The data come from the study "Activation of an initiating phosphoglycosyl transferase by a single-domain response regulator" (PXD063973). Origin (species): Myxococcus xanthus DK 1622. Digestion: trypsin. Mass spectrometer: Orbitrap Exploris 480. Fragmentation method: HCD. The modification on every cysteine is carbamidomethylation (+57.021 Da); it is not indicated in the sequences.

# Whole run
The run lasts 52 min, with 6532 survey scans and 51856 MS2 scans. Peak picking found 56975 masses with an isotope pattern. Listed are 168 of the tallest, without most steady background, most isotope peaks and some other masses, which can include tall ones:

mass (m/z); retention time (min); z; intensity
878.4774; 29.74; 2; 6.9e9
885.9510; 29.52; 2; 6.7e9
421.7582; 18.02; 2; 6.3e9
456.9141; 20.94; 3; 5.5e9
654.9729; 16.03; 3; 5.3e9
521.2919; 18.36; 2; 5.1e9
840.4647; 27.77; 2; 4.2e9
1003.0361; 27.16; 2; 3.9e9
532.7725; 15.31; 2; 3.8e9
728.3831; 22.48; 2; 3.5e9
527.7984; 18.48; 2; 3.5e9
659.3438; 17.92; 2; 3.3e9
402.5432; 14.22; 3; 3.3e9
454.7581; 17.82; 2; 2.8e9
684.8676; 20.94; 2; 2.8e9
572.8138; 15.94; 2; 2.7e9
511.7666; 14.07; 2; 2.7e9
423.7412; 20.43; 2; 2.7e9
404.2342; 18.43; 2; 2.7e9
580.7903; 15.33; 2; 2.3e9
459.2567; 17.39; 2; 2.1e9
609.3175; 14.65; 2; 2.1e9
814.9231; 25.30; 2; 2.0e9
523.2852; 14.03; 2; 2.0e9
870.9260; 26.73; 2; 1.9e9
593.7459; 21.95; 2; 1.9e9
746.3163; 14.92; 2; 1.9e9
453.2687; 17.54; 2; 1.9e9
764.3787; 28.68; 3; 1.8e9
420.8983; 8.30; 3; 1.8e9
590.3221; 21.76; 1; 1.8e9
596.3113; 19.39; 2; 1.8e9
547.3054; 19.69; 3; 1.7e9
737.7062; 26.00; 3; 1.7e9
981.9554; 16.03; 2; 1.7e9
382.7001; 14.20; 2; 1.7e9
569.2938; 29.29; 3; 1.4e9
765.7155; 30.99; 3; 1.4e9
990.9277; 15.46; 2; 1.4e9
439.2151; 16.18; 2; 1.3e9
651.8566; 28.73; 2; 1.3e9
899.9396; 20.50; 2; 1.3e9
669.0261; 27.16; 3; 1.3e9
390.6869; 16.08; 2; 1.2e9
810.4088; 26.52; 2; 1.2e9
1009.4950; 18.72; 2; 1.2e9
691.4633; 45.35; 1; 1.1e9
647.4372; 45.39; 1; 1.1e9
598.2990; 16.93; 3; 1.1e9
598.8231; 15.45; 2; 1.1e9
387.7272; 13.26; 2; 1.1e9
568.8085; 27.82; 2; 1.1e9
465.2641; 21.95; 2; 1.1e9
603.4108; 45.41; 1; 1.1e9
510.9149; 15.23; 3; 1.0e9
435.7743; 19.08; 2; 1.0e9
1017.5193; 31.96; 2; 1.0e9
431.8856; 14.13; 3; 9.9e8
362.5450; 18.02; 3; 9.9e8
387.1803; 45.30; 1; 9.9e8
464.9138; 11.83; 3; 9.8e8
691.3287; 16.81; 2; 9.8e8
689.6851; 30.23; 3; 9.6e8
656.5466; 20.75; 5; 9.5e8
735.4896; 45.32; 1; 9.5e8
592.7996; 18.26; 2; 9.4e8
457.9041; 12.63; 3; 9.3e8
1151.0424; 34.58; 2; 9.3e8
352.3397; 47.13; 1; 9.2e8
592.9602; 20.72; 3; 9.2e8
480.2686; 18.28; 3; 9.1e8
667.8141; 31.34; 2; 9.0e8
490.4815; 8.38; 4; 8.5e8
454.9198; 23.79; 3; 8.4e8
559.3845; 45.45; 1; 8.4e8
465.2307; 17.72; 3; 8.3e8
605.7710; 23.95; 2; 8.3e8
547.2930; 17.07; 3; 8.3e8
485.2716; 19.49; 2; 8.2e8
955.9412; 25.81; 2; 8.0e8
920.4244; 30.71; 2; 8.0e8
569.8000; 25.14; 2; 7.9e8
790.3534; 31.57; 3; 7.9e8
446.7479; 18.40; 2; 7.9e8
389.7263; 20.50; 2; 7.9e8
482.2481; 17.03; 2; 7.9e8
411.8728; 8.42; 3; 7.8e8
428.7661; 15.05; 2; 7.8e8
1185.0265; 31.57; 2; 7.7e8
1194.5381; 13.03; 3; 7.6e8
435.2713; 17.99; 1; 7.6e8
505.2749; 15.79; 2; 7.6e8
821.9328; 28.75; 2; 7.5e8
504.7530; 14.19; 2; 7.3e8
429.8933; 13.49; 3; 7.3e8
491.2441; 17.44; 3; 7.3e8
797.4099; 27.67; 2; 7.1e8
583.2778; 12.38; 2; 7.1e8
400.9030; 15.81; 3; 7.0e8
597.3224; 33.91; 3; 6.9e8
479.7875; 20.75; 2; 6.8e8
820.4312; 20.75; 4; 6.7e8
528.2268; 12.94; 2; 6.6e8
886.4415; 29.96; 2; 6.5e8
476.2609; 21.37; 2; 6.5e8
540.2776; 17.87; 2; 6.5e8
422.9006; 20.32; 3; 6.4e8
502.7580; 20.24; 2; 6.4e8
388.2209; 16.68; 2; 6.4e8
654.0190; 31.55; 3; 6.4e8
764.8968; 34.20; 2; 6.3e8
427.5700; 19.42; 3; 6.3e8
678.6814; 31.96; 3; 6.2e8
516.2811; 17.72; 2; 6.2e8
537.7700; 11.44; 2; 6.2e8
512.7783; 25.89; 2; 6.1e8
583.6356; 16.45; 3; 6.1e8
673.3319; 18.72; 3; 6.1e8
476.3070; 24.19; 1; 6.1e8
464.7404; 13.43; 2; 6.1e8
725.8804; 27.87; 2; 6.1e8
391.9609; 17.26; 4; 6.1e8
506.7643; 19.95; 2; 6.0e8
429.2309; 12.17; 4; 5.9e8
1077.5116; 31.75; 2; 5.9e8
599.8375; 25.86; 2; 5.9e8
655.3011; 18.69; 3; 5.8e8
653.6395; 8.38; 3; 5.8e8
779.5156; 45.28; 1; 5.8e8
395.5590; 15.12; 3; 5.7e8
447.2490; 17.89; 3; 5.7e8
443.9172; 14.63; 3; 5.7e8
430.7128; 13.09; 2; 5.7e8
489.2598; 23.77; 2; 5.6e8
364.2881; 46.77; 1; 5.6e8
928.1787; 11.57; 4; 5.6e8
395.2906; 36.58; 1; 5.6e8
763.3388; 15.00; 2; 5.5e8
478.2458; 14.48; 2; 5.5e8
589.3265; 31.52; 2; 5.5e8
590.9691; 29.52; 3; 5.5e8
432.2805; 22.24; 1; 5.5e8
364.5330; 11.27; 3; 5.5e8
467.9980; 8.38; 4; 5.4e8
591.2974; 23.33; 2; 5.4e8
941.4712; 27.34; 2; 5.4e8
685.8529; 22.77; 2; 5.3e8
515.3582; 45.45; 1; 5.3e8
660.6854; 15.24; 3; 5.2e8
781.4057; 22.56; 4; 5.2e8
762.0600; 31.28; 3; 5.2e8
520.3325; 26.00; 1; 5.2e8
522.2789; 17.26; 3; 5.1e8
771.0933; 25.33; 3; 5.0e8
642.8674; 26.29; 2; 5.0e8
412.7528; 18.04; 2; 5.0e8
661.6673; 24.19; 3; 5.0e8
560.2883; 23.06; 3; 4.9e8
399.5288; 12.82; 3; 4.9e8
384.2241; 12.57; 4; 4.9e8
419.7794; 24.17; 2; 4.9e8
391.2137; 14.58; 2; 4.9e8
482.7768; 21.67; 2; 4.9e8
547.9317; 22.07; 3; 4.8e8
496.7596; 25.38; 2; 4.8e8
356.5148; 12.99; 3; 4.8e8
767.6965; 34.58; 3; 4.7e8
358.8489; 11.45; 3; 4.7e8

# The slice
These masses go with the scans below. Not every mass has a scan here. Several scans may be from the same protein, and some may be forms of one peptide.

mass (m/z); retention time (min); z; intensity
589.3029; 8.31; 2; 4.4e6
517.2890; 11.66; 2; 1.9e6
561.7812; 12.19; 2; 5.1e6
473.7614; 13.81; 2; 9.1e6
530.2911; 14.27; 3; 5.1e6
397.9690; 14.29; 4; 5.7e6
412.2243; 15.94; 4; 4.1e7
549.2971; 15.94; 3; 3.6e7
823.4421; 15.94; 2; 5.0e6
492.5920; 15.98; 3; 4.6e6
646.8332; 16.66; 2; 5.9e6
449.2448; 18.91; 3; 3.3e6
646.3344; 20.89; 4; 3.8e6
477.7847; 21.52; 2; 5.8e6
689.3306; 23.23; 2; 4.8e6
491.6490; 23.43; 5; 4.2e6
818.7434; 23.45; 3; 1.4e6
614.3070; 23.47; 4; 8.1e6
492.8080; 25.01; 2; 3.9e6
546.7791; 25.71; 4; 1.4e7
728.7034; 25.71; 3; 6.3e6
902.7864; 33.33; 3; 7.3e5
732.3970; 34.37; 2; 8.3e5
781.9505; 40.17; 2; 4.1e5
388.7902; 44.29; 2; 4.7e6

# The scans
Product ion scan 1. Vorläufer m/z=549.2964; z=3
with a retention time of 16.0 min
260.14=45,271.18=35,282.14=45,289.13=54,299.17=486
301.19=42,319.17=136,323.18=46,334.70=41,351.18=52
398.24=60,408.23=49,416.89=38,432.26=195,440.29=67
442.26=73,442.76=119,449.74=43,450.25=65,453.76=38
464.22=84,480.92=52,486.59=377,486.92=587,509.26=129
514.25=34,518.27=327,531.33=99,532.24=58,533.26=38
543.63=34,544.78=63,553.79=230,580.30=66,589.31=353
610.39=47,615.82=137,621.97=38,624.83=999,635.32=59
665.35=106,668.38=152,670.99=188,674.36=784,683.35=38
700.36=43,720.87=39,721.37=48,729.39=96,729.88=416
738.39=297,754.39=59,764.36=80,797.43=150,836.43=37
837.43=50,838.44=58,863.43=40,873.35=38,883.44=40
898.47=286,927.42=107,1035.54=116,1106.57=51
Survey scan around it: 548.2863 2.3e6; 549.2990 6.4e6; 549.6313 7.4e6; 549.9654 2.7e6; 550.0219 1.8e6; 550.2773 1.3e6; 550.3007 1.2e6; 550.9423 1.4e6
Leading candidate: GLQVAAAHTEHVLGSR
Estimated confidence: 0.99
Source protein: Rhs element Vgr family protein (MXAN_5573, Q1D0W1)
What each peak is:
271.18	a3
282.14	b3-17
299.17	b3
319.17	y3
334.70	y6^2
351.18	internal AAAH
398.24	b4
432.26	y4
449.74	y8^2
509.26	y9-18^2
518.27	y9^2
544.78	y10-18^2
553.79	y10^2
580.30	y11-18^2
589.31	y11^2
615.82	y12-18^2
624.83	y12^2
668.38	y6
674.36	y13^2
729.39	y14-18^2
729.88	y14-17^2
738.39	y14^2
797.43	y7
898.47	y8
1035.54	y9
1106.57	y10

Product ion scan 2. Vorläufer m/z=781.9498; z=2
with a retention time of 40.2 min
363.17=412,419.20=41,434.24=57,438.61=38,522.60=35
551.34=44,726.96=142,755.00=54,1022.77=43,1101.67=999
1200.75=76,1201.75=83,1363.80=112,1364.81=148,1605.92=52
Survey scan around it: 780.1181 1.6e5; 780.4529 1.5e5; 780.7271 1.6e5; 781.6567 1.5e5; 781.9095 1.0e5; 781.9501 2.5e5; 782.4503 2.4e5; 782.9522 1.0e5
Leading candidate: AQYVPLYLVELVR
Estimated confidence: 0.90
Source protein: non-specific serine/threonine protein kinase (MXAN_0933, Q1DDS9)
What each peak is:
363.17	b3
551.34	y9^2
1101.67	y9
1200.75	y10
1201.75	y10 isotope
1363.80	y11
1364.81	y11 isotope

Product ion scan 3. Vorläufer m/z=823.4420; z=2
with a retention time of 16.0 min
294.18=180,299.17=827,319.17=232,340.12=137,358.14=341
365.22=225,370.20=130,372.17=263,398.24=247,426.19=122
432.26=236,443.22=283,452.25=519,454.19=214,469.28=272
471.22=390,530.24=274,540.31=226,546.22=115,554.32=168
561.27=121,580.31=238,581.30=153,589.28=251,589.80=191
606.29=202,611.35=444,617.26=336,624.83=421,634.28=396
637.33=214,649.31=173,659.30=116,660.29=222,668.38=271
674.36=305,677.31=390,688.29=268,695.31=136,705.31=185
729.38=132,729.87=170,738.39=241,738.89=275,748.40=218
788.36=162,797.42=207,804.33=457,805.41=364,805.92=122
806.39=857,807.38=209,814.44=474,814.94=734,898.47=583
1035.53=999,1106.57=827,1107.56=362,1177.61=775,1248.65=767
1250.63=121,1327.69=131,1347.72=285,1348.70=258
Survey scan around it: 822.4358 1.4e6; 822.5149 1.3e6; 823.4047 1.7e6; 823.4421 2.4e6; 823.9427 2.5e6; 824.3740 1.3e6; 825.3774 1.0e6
Same neutral mass as scan 1, at another charge and at about the same time. Recurring here: scan 1's y6, y7, y8, y9, y10, y12^2, y13^2 and y14^2.
Leading candidate: GLQVAAAHTEHVLGSR
Estimated confidence: 0.99
Source protein: Rhs element Vgr family protein (MXAN_5573, Q1D0W1)
What each peak is:
299.17	b3
319.17	y3
398.24	b4
432.26	y4
452.25	b5-17
469.28	b5
540.31	b6
580.31	y11-18^2
611.35	b7
624.83	y12^2
668.38	y6
674.36	y13^2
729.38	y14-18^2
729.87	y14-17^2
738.39	y14^2
738.89	y14^2 isotope
748.40	b8
797.42	y7
814.44	precursor-18^2
814.94	precursor-17^2
898.47	y8
1035.53	y9
1106.57	y10
1177.61	y11
1248.65	y12
1327.69	b13
1347.72	y13

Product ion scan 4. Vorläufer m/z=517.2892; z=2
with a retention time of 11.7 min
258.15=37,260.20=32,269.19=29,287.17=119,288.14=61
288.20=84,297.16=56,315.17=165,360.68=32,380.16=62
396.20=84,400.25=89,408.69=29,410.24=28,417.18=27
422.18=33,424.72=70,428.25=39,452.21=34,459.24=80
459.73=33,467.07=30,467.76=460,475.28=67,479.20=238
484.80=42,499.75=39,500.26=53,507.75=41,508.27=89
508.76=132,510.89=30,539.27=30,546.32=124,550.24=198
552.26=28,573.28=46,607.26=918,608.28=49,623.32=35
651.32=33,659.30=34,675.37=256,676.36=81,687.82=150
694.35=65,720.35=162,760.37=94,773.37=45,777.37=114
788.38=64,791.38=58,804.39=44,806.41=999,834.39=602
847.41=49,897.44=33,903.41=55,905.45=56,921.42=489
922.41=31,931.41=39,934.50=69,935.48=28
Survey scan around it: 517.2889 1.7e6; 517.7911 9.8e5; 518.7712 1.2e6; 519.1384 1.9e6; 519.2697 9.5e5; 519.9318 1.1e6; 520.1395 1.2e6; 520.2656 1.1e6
Leading candidate: VKMEAAGSLK
Estimated confidence: 0.99
Source protein: Rhs element Vgr family protein (MXAN_5573, Q1D0W1)
What each peak is:
260.20	y2
459.24	y9-17^2
467.76	y9^2
475.28	y5
546.32	y6
675.37	y7
788.38	y8-18
806.41	y8
934.50	y9
Probably mixed in: LSGGLGAGSCR, 2+, precursor 517.76. Ions: b3 258.15, b4 315.17, y3 422.18, b5 428.25, y4 479.20, y5 550.24, y6 607.26, y7 720.35, y8 777.37, y9 834.39, y10 921.42

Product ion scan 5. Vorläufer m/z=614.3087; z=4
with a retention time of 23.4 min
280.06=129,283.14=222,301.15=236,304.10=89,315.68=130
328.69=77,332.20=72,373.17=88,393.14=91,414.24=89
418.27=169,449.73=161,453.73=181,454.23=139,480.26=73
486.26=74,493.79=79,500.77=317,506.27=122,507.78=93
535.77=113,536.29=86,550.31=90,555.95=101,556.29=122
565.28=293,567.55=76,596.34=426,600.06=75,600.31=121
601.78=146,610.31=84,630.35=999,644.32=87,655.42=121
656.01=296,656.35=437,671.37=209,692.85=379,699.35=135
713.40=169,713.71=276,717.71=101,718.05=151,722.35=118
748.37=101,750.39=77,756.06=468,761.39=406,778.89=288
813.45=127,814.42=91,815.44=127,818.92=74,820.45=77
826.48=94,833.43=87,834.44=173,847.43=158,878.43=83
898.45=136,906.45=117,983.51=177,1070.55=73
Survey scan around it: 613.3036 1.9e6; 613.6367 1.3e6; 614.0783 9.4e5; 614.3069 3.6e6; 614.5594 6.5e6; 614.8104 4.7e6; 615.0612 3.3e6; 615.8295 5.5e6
Leading candidate: GMDGKPIKDQPFELHMPDGTIK
Estimated confidence: 0.99
Source protein: Rhs element Vgr family protein (MXAN_5573, Q1D0W1)
What each peak is:
301.15	internal DGK
304.10	b3
315.68	y6^2
418.27	y4
449.73	y8^2
506.27	y9^2
535.77	b10^2
565.28	b15^3
630.35	y6
644.32	y11^2
656.01	y17^3
656.35	y17^3 isotope
692.85	y12^2
699.35	b7
717.71	y19^3
718.05	y19^3 isotope
722.35	b13^2
748.37	y13-17^2
756.06	y20^3
761.39	y7
778.89	b14^2
847.43	b15^2
878.43	y15^2
898.45	y8
983.51	y17^2

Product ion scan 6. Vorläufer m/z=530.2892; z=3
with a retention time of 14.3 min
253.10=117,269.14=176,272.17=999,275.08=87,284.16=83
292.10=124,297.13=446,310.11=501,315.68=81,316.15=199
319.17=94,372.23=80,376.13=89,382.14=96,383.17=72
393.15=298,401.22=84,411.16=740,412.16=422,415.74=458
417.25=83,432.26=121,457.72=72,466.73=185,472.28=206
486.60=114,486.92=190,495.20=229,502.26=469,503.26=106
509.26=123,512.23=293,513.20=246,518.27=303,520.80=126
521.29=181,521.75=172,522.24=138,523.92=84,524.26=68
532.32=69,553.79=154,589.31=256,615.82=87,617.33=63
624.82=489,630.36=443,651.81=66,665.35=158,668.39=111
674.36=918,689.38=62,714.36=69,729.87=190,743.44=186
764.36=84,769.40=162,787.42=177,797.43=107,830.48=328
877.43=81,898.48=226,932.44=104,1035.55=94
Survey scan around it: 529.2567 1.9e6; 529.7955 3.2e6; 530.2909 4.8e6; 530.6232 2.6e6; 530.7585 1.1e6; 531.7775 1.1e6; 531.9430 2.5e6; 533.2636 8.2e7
Against scan 1, this peptide measures about 57.02 Da lighter. The peaks in common include that scan's y7, y8, y9, y9^2, y10^2, y11^2, y12^2 and y13^2.
Leading candidate: LQVAAAHTEHVLGSR
Estimated confidence: 0.99
Source protein: Rhs element Vgr family protein (MXAN_5573, Q1D0W1)
What each peak is:
319.17	y3
432.26	y4
509.26	y9-18^2
518.27	y9^2
553.79	y10^2
589.31	y11^2
615.82	y12-18^2
624.82	y12^2
665.35	y13-18^2
668.39	y6
674.36	y13^2
729.87	y14-17^2
797.43	y7
898.48	y8
1035.55	y9

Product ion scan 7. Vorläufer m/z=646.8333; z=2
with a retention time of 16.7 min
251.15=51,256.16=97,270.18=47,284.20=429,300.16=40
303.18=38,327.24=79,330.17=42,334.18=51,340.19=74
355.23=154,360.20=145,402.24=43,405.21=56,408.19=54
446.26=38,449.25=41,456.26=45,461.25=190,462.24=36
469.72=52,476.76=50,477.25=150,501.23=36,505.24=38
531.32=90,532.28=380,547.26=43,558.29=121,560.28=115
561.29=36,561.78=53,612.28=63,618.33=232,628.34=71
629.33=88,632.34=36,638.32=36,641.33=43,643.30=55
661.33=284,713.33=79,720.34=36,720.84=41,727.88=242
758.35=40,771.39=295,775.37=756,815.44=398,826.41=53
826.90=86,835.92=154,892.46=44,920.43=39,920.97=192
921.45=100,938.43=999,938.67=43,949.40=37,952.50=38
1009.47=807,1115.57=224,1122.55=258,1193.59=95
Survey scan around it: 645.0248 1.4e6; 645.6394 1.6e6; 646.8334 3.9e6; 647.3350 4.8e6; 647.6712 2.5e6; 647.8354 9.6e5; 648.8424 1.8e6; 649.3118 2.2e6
Leading candidate: VALAYNEATGGAR
Estimated confidence: 0.99
Source protein: Rhs element Vgr family protein (MXAN_5573, Q1D0W1)
What each peak is:
256.16	internal ALA
284.20	b3
303.18	y3
327.24	a4
355.23	b4
360.20	y4
461.25	y5
469.72	y9^2
505.24	y10^2
532.28	y6
561.78	y11^2
632.34	b6
638.32	precursor-17^2
661.33	y7
758.35	y8-17
775.37	y8
920.43	y9-18
938.43	y9
1009.47	y10
1122.55	y11
1193.59	y12

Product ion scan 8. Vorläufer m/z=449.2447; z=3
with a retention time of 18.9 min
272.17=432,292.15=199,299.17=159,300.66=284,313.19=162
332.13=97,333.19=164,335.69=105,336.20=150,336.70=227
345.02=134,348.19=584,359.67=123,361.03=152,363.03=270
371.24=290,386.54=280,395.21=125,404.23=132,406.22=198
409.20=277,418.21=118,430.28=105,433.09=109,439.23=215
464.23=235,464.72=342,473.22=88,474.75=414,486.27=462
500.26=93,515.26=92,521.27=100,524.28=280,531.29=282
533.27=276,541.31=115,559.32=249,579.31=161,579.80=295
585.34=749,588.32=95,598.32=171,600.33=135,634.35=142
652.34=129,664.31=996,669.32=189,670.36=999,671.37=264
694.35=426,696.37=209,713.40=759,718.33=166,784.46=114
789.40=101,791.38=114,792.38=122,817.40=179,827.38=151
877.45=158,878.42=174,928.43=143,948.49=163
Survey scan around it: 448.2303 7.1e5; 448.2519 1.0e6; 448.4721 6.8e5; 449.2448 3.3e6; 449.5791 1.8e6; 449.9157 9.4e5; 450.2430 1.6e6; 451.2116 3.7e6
Relative to scan 1, this peptide measures about 300.16 Da lighter. Shared peaks include that scan's b3. Shifted by that mass, divided by the ion's charge: that scan's y8 to 598.32 (y5 here), y11^2 to 439.23 (y8^2 here), y12^2 to 474.75 (y9^2 here), y13^2 to 524.28 (y10^2 here), y14^2 to 588.32 (y11^2 here).
Leading candidate: GLQVAAAHTEHVL
Estimated confidence: 0.70
Close rivals: something else (prob. 0.30)
Source protein: Rhs element Vgr family protein (MXAN_5573, Q1D0W1), if the peptide is right
What each peak is:
299.17	b3
439.23	y8^2
474.75	y9^2
524.28	y10^2
579.31	y11-18^2
579.80	y11-17^2
588.32	y11^2
598.32	y5
877.45	y8
948.49	y9

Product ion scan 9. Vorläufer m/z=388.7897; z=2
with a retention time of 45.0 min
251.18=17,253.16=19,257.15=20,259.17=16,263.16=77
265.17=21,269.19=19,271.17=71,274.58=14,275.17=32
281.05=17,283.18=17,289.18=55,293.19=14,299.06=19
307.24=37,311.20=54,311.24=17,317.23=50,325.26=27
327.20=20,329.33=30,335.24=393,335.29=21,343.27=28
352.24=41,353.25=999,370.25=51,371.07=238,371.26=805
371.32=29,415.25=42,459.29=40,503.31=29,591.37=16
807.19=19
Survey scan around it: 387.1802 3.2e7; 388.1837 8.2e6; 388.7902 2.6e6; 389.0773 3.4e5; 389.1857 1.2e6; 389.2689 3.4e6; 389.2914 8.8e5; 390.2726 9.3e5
Leading candidate: no reliable match

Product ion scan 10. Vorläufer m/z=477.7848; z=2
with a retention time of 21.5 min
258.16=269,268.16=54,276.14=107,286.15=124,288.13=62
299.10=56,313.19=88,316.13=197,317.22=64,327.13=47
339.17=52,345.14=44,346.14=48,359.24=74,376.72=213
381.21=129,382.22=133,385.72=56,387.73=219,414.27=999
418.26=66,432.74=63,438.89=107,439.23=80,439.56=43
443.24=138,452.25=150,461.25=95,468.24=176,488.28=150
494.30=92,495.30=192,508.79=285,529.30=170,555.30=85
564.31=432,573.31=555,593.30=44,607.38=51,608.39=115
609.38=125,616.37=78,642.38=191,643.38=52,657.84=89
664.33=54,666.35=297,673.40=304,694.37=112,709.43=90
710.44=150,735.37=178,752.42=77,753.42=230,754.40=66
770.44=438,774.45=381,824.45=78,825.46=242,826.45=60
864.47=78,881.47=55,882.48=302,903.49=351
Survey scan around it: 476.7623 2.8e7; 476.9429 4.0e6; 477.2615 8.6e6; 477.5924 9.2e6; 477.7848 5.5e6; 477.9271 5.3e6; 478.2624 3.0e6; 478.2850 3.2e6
Leading candidate: AIQLDPGLK
Estimated confidence: 0.99
Source protein: Tetratricopeptide repeat protein (MXAN_2459, Q1D9J4)
What each peak is:
268.16	internal PGL
313.19	b3
317.22	y3
376.72	y7-18^2
385.72	y7^2
414.27	y4
529.30	y5
642.38	y6
752.42	y7-18
753.42	y7-17
770.44	y7
Probably mixed in: VWELETGKELAR, 3+, precursor 477.59. Ions: b2 286.15, y3 359.24, y4 488.28, y5 616.37, y6 673.40, y7 774.45, y8 903.49

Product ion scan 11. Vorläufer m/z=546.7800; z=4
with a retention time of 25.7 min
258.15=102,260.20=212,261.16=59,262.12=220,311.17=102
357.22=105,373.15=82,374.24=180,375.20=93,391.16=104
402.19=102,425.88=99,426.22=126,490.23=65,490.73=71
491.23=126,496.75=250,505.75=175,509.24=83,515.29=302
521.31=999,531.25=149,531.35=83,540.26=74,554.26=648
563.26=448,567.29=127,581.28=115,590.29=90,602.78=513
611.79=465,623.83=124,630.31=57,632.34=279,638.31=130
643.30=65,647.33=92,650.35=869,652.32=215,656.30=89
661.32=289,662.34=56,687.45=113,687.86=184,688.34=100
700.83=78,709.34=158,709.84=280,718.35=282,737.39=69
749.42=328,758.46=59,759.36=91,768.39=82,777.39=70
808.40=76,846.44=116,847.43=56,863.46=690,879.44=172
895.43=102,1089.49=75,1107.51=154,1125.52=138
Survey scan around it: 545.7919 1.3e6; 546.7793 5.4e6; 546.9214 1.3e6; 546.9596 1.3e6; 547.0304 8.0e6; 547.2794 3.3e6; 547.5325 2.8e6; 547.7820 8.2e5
Leading candidate: ELEHFKEPDPVNVEFNLK
Estimated confidence: 0.99
Source protein: Rhs element Vgr family protein (MXAN_5573, Q1D0W1)
What each peak is:
260.20	y2
261.16	y4^2
262.12	internal FN
311.17	internal PVN
357.22	y3-17
374.24	y3
375.20	internal FNL
490.23	internal NVEF
491.23	b4-18
496.75	b8-18^2
505.75	b8^2
509.24	b4
521.31	y4
554.26	b9-18^2
563.26	b9^2
602.78	b10-18^2
611.79	b10^2
632.34	y5-18
650.35	y5
652.32	b11-18^2
656.30	b5
661.32	b11^2
709.34	b12-18^2
709.84	b12-17^2
718.35	b12^2
749.42	y6
759.36	b13-17^2
846.44	y7-17
863.46	y7
895.43	b7-18
1107.51	b9-18
1125.52	b9

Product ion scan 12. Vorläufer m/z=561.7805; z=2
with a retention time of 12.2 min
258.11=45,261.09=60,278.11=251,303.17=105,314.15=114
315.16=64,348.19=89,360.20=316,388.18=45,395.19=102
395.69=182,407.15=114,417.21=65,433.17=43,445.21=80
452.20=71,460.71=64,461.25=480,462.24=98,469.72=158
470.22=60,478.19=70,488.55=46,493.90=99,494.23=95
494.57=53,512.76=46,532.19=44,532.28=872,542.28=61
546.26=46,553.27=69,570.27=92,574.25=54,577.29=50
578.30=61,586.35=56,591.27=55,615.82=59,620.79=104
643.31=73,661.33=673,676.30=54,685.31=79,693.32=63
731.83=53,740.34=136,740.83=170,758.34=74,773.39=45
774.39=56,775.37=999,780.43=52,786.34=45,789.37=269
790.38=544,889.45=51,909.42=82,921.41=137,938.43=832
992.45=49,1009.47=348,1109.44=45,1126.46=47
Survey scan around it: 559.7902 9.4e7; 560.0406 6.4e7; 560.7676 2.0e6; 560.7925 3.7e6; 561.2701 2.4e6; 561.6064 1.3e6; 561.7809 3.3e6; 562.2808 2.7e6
Compared with scan 7, this peptide measures about 170.11 Da lighter. Recurring here: that scan's y4, y5, y6, y7, y8, y9, y9^2 and y10.
Leading candidate: LAYNEATGGAR
Estimated confidence: 0.99
Source protein: Rhs element Vgr family protein (MXAN_5573, Q1D0W1)
What each peak is:
278.11	internal YN
303.17	y3
348.19	b3
360.20	y4
388.18	y8^2
407.15	internal YNE
445.21	b4-17
460.71	y9-18^2
461.25	y5
469.72	y9^2
478.19	internal AYNE
532.28	y6
553.27	precursor-17^2
574.25	b5-17
591.27	b5
643.31	y7-18
661.33	y7
758.34	y8-17
775.37	y8
921.41	y9-17
938.43	y9
992.45	y10-17
1009.47	y10

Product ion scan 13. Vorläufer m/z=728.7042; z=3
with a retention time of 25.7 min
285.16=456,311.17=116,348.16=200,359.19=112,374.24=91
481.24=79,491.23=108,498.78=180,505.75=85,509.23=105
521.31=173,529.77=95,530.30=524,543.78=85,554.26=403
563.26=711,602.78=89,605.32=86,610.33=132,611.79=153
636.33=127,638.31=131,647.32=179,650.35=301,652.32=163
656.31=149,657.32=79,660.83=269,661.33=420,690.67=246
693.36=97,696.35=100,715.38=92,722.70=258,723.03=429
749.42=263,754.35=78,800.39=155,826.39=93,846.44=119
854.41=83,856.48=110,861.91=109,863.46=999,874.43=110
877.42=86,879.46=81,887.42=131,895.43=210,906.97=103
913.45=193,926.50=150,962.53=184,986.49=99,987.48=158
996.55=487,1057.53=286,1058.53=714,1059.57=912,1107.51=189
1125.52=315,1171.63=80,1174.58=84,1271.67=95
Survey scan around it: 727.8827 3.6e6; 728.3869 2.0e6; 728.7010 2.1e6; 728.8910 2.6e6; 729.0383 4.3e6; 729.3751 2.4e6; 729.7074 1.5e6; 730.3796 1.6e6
Same neutral mass as scan 11, at another charge and at about the same time. Recurring here: that scan's b9^2, b10^2, b11^2, y3, y4, y5, y6 and y7.
Leading candidate: ELEHFKEPDPVNVEFNLK
Estimated confidence: 0.99
Source protein: Rhs element Vgr family protein (MXAN_5573, Q1D0W1)
What each peak is:
311.17	internal PVN
374.24	y3
491.23	b4-18
505.75	b8^2
509.23	b4
521.31	y4
530.30	y9^2
554.26	b9-18^2
563.26	b9^2
602.78	b10-18^2
611.79	b10^2
636.33	y11^2
650.35	y5
652.32	b11-18^2
656.31	b5
661.33	b11^2
722.70	precursor-18^3
723.03	precursor-17^3
749.42	y6
846.44	y7-17
863.46	y7
895.43	b7-18
906.97	y15^2
913.45	b7
962.53	y8
1059.57	y9
1107.51	b9-18
1125.52	b9
1271.67	y11

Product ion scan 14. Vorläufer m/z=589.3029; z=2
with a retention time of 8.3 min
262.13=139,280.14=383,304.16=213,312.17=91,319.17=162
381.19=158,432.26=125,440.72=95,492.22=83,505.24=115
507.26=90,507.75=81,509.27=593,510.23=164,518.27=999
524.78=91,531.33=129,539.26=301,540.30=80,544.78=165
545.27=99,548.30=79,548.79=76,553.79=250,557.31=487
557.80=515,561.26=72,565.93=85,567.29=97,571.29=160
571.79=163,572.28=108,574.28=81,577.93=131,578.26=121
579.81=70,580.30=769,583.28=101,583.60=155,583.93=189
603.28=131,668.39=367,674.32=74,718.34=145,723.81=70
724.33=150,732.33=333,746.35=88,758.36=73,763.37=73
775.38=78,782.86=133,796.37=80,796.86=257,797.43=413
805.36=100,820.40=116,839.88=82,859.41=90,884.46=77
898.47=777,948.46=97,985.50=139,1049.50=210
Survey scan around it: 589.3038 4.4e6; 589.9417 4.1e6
Compared with scan 6, the neutral mass is about 411.25 Da lighter. Recurring here: that scan's y3, y4, y6, y7, y8, y9^2 and y10^2.
Leading candidate: AAHTEHVLGSR
Estimated confidence: 0.90
Source protein: Rhs element Vgr family protein (MXAN_5573, Q1D0W1)
What each peak is:
262.13	b3-18
280.14	b3
319.17	y3
381.19	b4
432.26	y4
492.22	b5-18
509.27	y9-18^2
510.23	b5
518.27	y9^2
531.33	y5
544.78	y10-18^2
545.27	y10-17^2
553.79	y10^2
580.30	precursor-18^2
668.39	y6
746.35	b7
797.43	y7
898.47	y8
985.50	b10-18

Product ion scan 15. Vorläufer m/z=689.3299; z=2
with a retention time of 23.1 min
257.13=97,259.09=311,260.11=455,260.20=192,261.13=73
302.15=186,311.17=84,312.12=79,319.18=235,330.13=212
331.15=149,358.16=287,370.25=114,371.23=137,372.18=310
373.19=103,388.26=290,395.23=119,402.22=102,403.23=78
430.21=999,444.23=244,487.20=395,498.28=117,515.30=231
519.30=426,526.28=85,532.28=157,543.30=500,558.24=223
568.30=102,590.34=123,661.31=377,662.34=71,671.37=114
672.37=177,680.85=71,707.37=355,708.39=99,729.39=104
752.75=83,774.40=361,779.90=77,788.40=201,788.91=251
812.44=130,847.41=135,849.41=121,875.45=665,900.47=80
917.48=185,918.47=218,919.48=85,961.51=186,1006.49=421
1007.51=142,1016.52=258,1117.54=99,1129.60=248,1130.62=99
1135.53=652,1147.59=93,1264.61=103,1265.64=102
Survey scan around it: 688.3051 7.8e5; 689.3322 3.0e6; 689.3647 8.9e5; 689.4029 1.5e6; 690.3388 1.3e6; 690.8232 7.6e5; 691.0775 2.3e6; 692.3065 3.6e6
Leading candidate: LEEMTLEEVER
Estimated confidence: 0.99
Source protein: Sigma-54 dependent DNA-binding response regulator (MXAN_7143, Q1CWG7)
What each peak is:
358.16	internal EEV
372.18	b3
403.23	y3
487.20	internal EEVE
532.28	y4
661.31	y5
774.40	y6
875.45	y7
1006.49	y8
1135.53	y9

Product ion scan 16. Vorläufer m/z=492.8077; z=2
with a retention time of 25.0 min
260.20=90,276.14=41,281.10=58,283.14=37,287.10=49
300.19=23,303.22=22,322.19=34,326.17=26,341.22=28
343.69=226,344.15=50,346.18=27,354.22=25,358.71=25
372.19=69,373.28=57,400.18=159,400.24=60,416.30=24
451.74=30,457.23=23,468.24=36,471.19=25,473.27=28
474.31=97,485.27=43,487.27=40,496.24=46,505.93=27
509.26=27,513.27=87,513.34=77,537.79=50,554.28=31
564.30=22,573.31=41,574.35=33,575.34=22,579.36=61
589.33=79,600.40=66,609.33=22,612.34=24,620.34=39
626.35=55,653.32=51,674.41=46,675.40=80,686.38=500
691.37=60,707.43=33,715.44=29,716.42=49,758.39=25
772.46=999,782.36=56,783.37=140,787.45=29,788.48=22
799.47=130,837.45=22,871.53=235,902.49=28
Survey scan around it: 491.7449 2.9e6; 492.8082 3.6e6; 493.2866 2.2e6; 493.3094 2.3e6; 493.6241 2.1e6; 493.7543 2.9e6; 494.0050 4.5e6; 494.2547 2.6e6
Leading candidate: LVGDNLILK
Estimated confidence: 0.99
Source protein: Rhs element Vgr family protein (MXAN_5573, Q1D0W1)
What each peak is:
260.20	y2
287.10	internal GDN
341.22	internal NLI
373.28	y3
400.18	internal GDNL
600.40	y5
612.34	b6
715.44	y6
772.46	y7
871.53	y8

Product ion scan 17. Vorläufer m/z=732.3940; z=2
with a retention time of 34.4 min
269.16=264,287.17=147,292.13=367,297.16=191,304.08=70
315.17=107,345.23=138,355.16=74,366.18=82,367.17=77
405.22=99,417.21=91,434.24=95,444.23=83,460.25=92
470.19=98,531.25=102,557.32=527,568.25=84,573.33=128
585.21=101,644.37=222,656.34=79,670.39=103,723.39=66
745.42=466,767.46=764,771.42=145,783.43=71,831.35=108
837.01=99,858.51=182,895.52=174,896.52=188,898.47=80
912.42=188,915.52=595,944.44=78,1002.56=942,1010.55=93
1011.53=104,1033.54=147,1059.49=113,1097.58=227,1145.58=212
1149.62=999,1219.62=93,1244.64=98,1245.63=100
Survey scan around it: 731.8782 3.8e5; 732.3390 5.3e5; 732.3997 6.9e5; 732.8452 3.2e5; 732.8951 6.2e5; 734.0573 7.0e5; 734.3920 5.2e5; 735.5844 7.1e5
Leading candidate: AGSVFSGLTALDLGR
Estimated confidence: 0.99
Source protein: Fatty oxidation complex, beta subunit (MXAN_5372, Q1D1F1)
What each peak is:
287.17	a4
297.16	b4-18
315.17	b4
345.23	y3
405.22	internal FSGL
444.23	b5-18
460.25	y4
531.25	b6-18
573.33	y5
644.37	y6
723.39	precursor-18^2
745.42	y7
858.51	y8
915.52	y9
1002.56	y10
1149.62	y11
Probably mixed in: AFFSDQPIPWVR, 2+, precursor 731.88. Ions: b3 366.18, y4 557.32, y6 767.46, y7 895.52, y9 1097.58, y10 1244.64

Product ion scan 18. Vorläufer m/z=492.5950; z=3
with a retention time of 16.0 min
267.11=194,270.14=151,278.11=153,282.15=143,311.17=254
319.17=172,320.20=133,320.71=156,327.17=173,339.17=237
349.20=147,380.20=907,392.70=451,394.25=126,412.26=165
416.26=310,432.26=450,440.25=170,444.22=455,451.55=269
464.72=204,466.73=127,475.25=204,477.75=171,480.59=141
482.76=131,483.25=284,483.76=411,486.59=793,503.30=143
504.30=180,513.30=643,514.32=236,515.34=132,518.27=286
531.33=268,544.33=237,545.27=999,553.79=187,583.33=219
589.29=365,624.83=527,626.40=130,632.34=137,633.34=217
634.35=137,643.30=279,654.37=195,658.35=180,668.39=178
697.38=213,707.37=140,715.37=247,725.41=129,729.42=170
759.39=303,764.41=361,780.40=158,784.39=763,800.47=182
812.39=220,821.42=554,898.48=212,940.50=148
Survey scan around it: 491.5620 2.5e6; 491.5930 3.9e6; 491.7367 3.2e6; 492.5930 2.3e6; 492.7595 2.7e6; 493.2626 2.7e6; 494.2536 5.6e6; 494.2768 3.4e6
Against scan 6, this peptide measures about 113.08 Da lighter. Recurring here: scan 6's y3, y4, y8, y9^2, y10^2 and y12^2.
Leading candidate: QVAAAHTEHVLGSR
Estimated confidence: 0.99
Source protein: Rhs element Vgr family protein (MXAN_5573, Q1D0W1)
What each peak is:
282.15	b3-17
319.17	y3
432.26	y4
464.72	b9-17^2
486.59	precursor-18^3
518.27	y9^2
531.33	y5
553.79	y10^2
624.83	y12^2
780.40	y7-17
898.48	y8

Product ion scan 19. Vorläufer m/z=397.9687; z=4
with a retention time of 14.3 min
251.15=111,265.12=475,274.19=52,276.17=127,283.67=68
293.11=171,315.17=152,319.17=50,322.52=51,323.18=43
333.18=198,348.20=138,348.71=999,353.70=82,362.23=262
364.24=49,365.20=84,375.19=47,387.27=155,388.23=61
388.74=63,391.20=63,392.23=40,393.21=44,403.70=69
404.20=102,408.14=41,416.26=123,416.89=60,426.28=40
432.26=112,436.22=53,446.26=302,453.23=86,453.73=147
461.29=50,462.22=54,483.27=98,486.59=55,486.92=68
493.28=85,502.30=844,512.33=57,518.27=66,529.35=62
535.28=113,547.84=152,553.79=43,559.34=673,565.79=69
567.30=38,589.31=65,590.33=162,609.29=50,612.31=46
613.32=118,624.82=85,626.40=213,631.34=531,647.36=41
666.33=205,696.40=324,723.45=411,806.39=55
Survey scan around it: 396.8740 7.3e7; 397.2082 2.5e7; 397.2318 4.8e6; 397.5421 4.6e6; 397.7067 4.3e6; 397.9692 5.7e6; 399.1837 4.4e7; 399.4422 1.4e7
Leading candidate: LQVAAAHTEHVLGSR
Estimated confidence: 0.45
Close rivals: something else (prob. 0.55)
Source protein: Rhs element Vgr family protein (MXAN_5573, Q1D0W1), if the peptide is right
What each peak is:
319.17	y3
393.21	y11^3
416.89	y12^3
432.26	y4
518.27	y9^2
553.79	y10^2
589.31	y11^2
624.82	y12^2

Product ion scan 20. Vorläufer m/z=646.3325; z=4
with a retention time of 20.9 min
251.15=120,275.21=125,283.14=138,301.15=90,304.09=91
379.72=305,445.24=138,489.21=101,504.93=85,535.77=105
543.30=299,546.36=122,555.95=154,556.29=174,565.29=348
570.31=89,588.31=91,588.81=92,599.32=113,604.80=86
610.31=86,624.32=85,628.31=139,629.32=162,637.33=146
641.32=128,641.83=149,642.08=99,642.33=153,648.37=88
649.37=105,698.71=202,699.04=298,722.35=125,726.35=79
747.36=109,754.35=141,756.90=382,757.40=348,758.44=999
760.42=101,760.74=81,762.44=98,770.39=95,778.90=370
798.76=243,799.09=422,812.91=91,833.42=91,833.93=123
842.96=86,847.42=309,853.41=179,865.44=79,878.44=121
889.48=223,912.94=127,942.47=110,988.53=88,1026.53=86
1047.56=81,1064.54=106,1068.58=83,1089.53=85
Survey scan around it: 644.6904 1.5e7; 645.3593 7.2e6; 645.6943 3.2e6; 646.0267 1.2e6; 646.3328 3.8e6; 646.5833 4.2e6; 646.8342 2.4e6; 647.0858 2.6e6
Relative to scan 5, this peptide measures about 128.10 Da heavier. The peaks in common include scan 5's b3, b10^2, b13^2, b14^2, b15^2 and b15^3. Shifted by that mass, divided by the ion's charge: that scan's y4 to 546.36 (y5 here), y6 to 758.44 (y7 here), y6^2 to 379.72 (y7^2 here), y7 to 889.48 (y8 here), y8 to 1026.53 (y9 here).
Leading candidate: GMDGKPIKDQPFELHMPDGTIKK
Estimated confidence: 0.99
Source protein: Rhs element Vgr family protein (MXAN_5573, Q1D0W1)
What each peak is:
251.15	internal LH
275.21	y2
301.15	internal DGK
304.09	b3
379.72	y7^2
445.24	y8^2
489.21	b5
504.93	y13^3
535.77	b10^2
546.36	y5
565.29	b15^3
570.31	y10^2
599.32	y21^4
641.32	b17^3
641.83	precursor-18^4
642.08	precursor-17^4
642.33	precursor-17^4 isotope
698.71	y18^3
699.04	y18^3 isotope
722.35	b13^2
756.90	y13^2
758.44	y7
760.42	y20^3
770.39	b14-17^2
778.90	b14^2
798.76	y21^3
799.09	y21^3 isotope
847.42	b15^2
878.44	y15^2
889.48	y8
912.94	b16^2
942.47	b9
1026.53	y9
1047.56	y18^2

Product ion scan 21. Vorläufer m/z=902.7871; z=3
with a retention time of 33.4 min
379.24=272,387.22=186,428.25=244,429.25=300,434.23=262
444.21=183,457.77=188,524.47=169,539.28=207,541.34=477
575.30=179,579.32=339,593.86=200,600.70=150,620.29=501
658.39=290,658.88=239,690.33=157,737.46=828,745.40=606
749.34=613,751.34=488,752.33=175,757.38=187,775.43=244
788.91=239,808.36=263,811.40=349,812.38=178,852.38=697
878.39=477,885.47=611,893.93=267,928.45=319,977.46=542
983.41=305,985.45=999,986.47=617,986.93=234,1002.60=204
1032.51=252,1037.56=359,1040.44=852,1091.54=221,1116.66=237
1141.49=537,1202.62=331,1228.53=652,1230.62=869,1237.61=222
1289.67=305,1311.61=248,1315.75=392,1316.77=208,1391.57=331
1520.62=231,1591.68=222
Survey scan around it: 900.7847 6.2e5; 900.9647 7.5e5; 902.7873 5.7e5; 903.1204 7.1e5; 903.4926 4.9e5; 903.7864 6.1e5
Leading candidate: AKDLLPVPPAIAEYSTGMTMGESAEK
Estimated confidence: 0.99
Source protein: Fatty oxidation complex, beta subunit (MXAN_5372, Q1D1F1)
What each peak is:
379.24	internal PPAI
428.25	b4
434.23	y4
457.77	b9-17^2
541.34	b5
593.86	b12^2
620.29	y6
658.39	b13^2
737.46	b7
751.34	y7
852.38	y8
983.41	y9
985.45	y19^2
1002.60	b10
1040.44	y10
1141.49	y11
1228.53	y12
1315.75	b13
1391.57	y13
1520.62	y14
1591.68	y15

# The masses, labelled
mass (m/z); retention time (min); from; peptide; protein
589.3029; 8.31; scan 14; AAHTEHVLGSR; Rhs element Vgr family protein (Q1D0W1)
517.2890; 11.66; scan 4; VKMEAAGSLK; Rhs element Vgr family protein (Q1D0W1)
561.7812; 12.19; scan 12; LAYNEATGGAR; Rhs element Vgr family protein (Q1D0W1)
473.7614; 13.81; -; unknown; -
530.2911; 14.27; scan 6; LQVAAAHTEHVLGSR; Rhs element Vgr family protein (Q1D0W1)
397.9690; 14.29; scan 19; LQVAAAHTEHVLGSR (only a guess); Rhs element Vgr family protein (Q1D0W1), if the peptide is right
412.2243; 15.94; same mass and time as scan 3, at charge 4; GLQVAAAHTEHVLGSR; Rhs element Vgr family protein (Q1D0W1)
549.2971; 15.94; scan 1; GLQVAAAHTEHVLGSR; Rhs element Vgr family protein (Q1D0W1)
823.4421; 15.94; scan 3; GLQVAAAHTEHVLGSR; Rhs element Vgr family protein (Q1D0W1)
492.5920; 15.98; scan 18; QVAAAHTEHVLGSR; Rhs element Vgr family protein (Q1D0W1)
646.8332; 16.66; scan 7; VALAYNEATGGAR; Rhs element Vgr family protein (Q1D0W1)
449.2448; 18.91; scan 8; GLQVAAAHTEHVL (uncertain); Rhs element Vgr family protein (Q1D0W1), if the peptide is right
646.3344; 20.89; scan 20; GMDGKPIKDQPFELHMPDGTIKK; Rhs element Vgr family protein (Q1D0W1)
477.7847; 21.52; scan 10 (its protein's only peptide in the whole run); AIQLDPGLK; Tetratricopeptide repeat protein (Q1D9J4) (rests on one peptide)
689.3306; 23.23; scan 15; LEEMTLEEVER; Sigma-54 dependent DNA-binding response regulator (Q1CWG7)
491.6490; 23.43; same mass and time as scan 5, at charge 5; GMDGKPIKDQPFELHMPDGTIK; Rhs element Vgr family protein (Q1D0W1)
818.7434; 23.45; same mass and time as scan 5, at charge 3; GMDGKPIKDQPFELHMPDGTIK; Rhs element Vgr family protein (Q1D0W1)
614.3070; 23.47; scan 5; GMDGKPIKDQPFELHMPDGTIK; Rhs element Vgr family protein (Q1D0W1)
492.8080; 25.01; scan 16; LVGDNLILK; Rhs element Vgr family protein (Q1D0W1)
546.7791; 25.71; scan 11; ELEHFKEPDPVNVEFNLK; Rhs element Vgr family protein (Q1D0W1)
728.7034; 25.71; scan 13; ELEHFKEPDPVNVEFNLK; Rhs element Vgr family protein (Q1D0W1)
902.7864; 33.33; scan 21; AKDLLPVPPAIAEYSTGMTMGESAEK; Fatty oxidation complex, beta subunit (Q1D1F1)
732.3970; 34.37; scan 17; AGSVFSGLTALDLGR; Fatty oxidation complex, beta subunit (Q1D1F1)
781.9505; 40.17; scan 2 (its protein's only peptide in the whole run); AQYVPLYLVELVR; non-specific serine/threonine protein kinase (Q1DDS9) (rests on one peptide)
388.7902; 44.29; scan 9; unknown; -

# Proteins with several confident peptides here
- Scans 1, 3, 4, 5, 6, 7, 11, 12, 13, 14, 16, 18 and 20: 11 peptides of Rhs element Vgr family protein (MXAN_5573, Q1D0W1). These scans cover residues 613-641, 706-714, 742-751 and 759-799 of its 833 residues. Scans 8 and 19 may belong here too.
- Scans 17 and 21: 2 peptides of Fatty oxidation complex, beta subunit (MXAN_5372, Q1D1F1). These scans cover residues 25-39 and 162-187 of its 433 residues.